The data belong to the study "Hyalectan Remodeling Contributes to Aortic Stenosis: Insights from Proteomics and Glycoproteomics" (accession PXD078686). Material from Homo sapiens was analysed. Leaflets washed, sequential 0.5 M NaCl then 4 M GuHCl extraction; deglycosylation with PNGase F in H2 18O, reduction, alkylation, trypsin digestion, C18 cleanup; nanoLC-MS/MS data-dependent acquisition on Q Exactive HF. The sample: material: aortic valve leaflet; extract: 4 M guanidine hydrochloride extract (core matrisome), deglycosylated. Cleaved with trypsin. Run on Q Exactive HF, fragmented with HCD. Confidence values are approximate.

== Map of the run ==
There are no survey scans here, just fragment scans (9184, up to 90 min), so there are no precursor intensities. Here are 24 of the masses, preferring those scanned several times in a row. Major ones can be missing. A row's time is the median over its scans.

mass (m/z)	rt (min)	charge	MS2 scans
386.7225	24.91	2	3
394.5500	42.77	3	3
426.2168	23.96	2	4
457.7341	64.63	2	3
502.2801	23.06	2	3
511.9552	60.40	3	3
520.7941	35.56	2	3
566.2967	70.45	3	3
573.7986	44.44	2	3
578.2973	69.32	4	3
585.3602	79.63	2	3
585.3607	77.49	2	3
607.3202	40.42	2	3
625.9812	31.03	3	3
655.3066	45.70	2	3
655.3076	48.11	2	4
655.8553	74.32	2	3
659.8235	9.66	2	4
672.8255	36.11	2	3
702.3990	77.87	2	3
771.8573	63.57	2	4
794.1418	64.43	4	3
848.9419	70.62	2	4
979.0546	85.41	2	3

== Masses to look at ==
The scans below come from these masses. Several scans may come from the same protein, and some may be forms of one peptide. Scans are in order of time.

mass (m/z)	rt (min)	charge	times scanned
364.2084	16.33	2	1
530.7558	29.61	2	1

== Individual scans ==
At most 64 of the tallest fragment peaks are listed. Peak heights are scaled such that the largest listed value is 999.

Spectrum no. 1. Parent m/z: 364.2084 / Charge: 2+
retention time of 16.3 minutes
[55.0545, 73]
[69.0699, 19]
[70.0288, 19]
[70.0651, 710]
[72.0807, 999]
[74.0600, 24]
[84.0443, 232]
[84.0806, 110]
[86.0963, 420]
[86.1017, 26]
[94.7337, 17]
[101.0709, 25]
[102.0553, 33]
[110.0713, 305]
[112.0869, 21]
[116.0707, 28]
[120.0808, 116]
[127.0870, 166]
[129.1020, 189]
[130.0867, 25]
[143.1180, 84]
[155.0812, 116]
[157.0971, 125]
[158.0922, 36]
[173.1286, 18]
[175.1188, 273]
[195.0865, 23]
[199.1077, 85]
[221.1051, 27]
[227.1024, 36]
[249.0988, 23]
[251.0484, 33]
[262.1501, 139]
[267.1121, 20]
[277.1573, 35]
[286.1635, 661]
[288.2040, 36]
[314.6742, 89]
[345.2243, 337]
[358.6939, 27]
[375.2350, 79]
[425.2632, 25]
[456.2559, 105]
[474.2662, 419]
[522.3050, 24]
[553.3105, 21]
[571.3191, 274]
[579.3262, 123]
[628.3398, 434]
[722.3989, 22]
Labelled peaks:
175.12: y1
288.20: y2
345.22: y3
474.27: y4
571.32: y5
286.16: y5++
628.34: y6
314.67: y6++
157.10: b2
158.09: y1-NH3
456.26: y4-H2O
553.31: y5-H2O
277.16: y5-H2O++
129.10: a2
127.09: GP-CO internal
155.08: GP internal
199.11: PE-CO internal
227.10: PE internal
70.07: Imm-P
72.08: Imm-V
84.04: Imm-E-H2O
86.10: Imm-L/I
102.06: Imm-E
112.09: Imm-R-NH3
Top candidate: VGPEGLR
Assignment confidence: confident, 99%
Alternatives: none in contention
From: Collagen alpha-3(V) chain (COL5A3, P25940)

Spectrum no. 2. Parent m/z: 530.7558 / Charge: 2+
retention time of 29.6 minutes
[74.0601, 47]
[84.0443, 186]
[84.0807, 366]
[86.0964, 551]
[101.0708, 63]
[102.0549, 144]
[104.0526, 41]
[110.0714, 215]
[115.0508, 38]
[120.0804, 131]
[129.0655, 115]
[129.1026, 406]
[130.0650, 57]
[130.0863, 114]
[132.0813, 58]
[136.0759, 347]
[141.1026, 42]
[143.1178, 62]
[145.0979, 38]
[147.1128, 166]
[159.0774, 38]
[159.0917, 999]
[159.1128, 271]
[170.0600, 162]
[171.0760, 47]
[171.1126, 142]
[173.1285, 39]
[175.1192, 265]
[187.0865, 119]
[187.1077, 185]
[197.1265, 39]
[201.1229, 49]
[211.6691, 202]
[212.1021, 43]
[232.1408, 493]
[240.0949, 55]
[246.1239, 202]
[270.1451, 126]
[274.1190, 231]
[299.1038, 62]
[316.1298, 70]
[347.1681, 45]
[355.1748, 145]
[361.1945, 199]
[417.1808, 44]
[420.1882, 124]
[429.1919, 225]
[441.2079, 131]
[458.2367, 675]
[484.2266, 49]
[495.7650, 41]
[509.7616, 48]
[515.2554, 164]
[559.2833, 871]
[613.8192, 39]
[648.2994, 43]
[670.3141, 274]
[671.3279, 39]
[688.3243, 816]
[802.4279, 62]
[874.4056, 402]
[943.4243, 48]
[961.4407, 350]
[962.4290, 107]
Labelled peaks:
175.12: y1
232.14: y2
458.24: y4
559.28: y5
688.32: y6
874.41: y7
961.44: y8
187.11: b2
441.21: y4-NH3
670.31: y6-H2O
429.19: y7-NH3++
943.42: y8-H2O
355.17: b3-H2O
159.11: a2
246.12: SW-CO internal
274.12: SW internal
316.13: WE internal
74.06: Imm-T
84.04: Imm-E-H2O
102.05: Imm-E
159.09: Imm-W
Top candidate: VSWETPEGR
Assignment confidence: confident, 99%
Alternatives: none in contention
From: Sushi repeat-containing protein SRPX (SRPX, P78539)

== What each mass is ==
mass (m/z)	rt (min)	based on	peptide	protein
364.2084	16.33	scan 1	VGPEGLR	COL5A3
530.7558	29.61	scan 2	VSWETPEGR	SRPX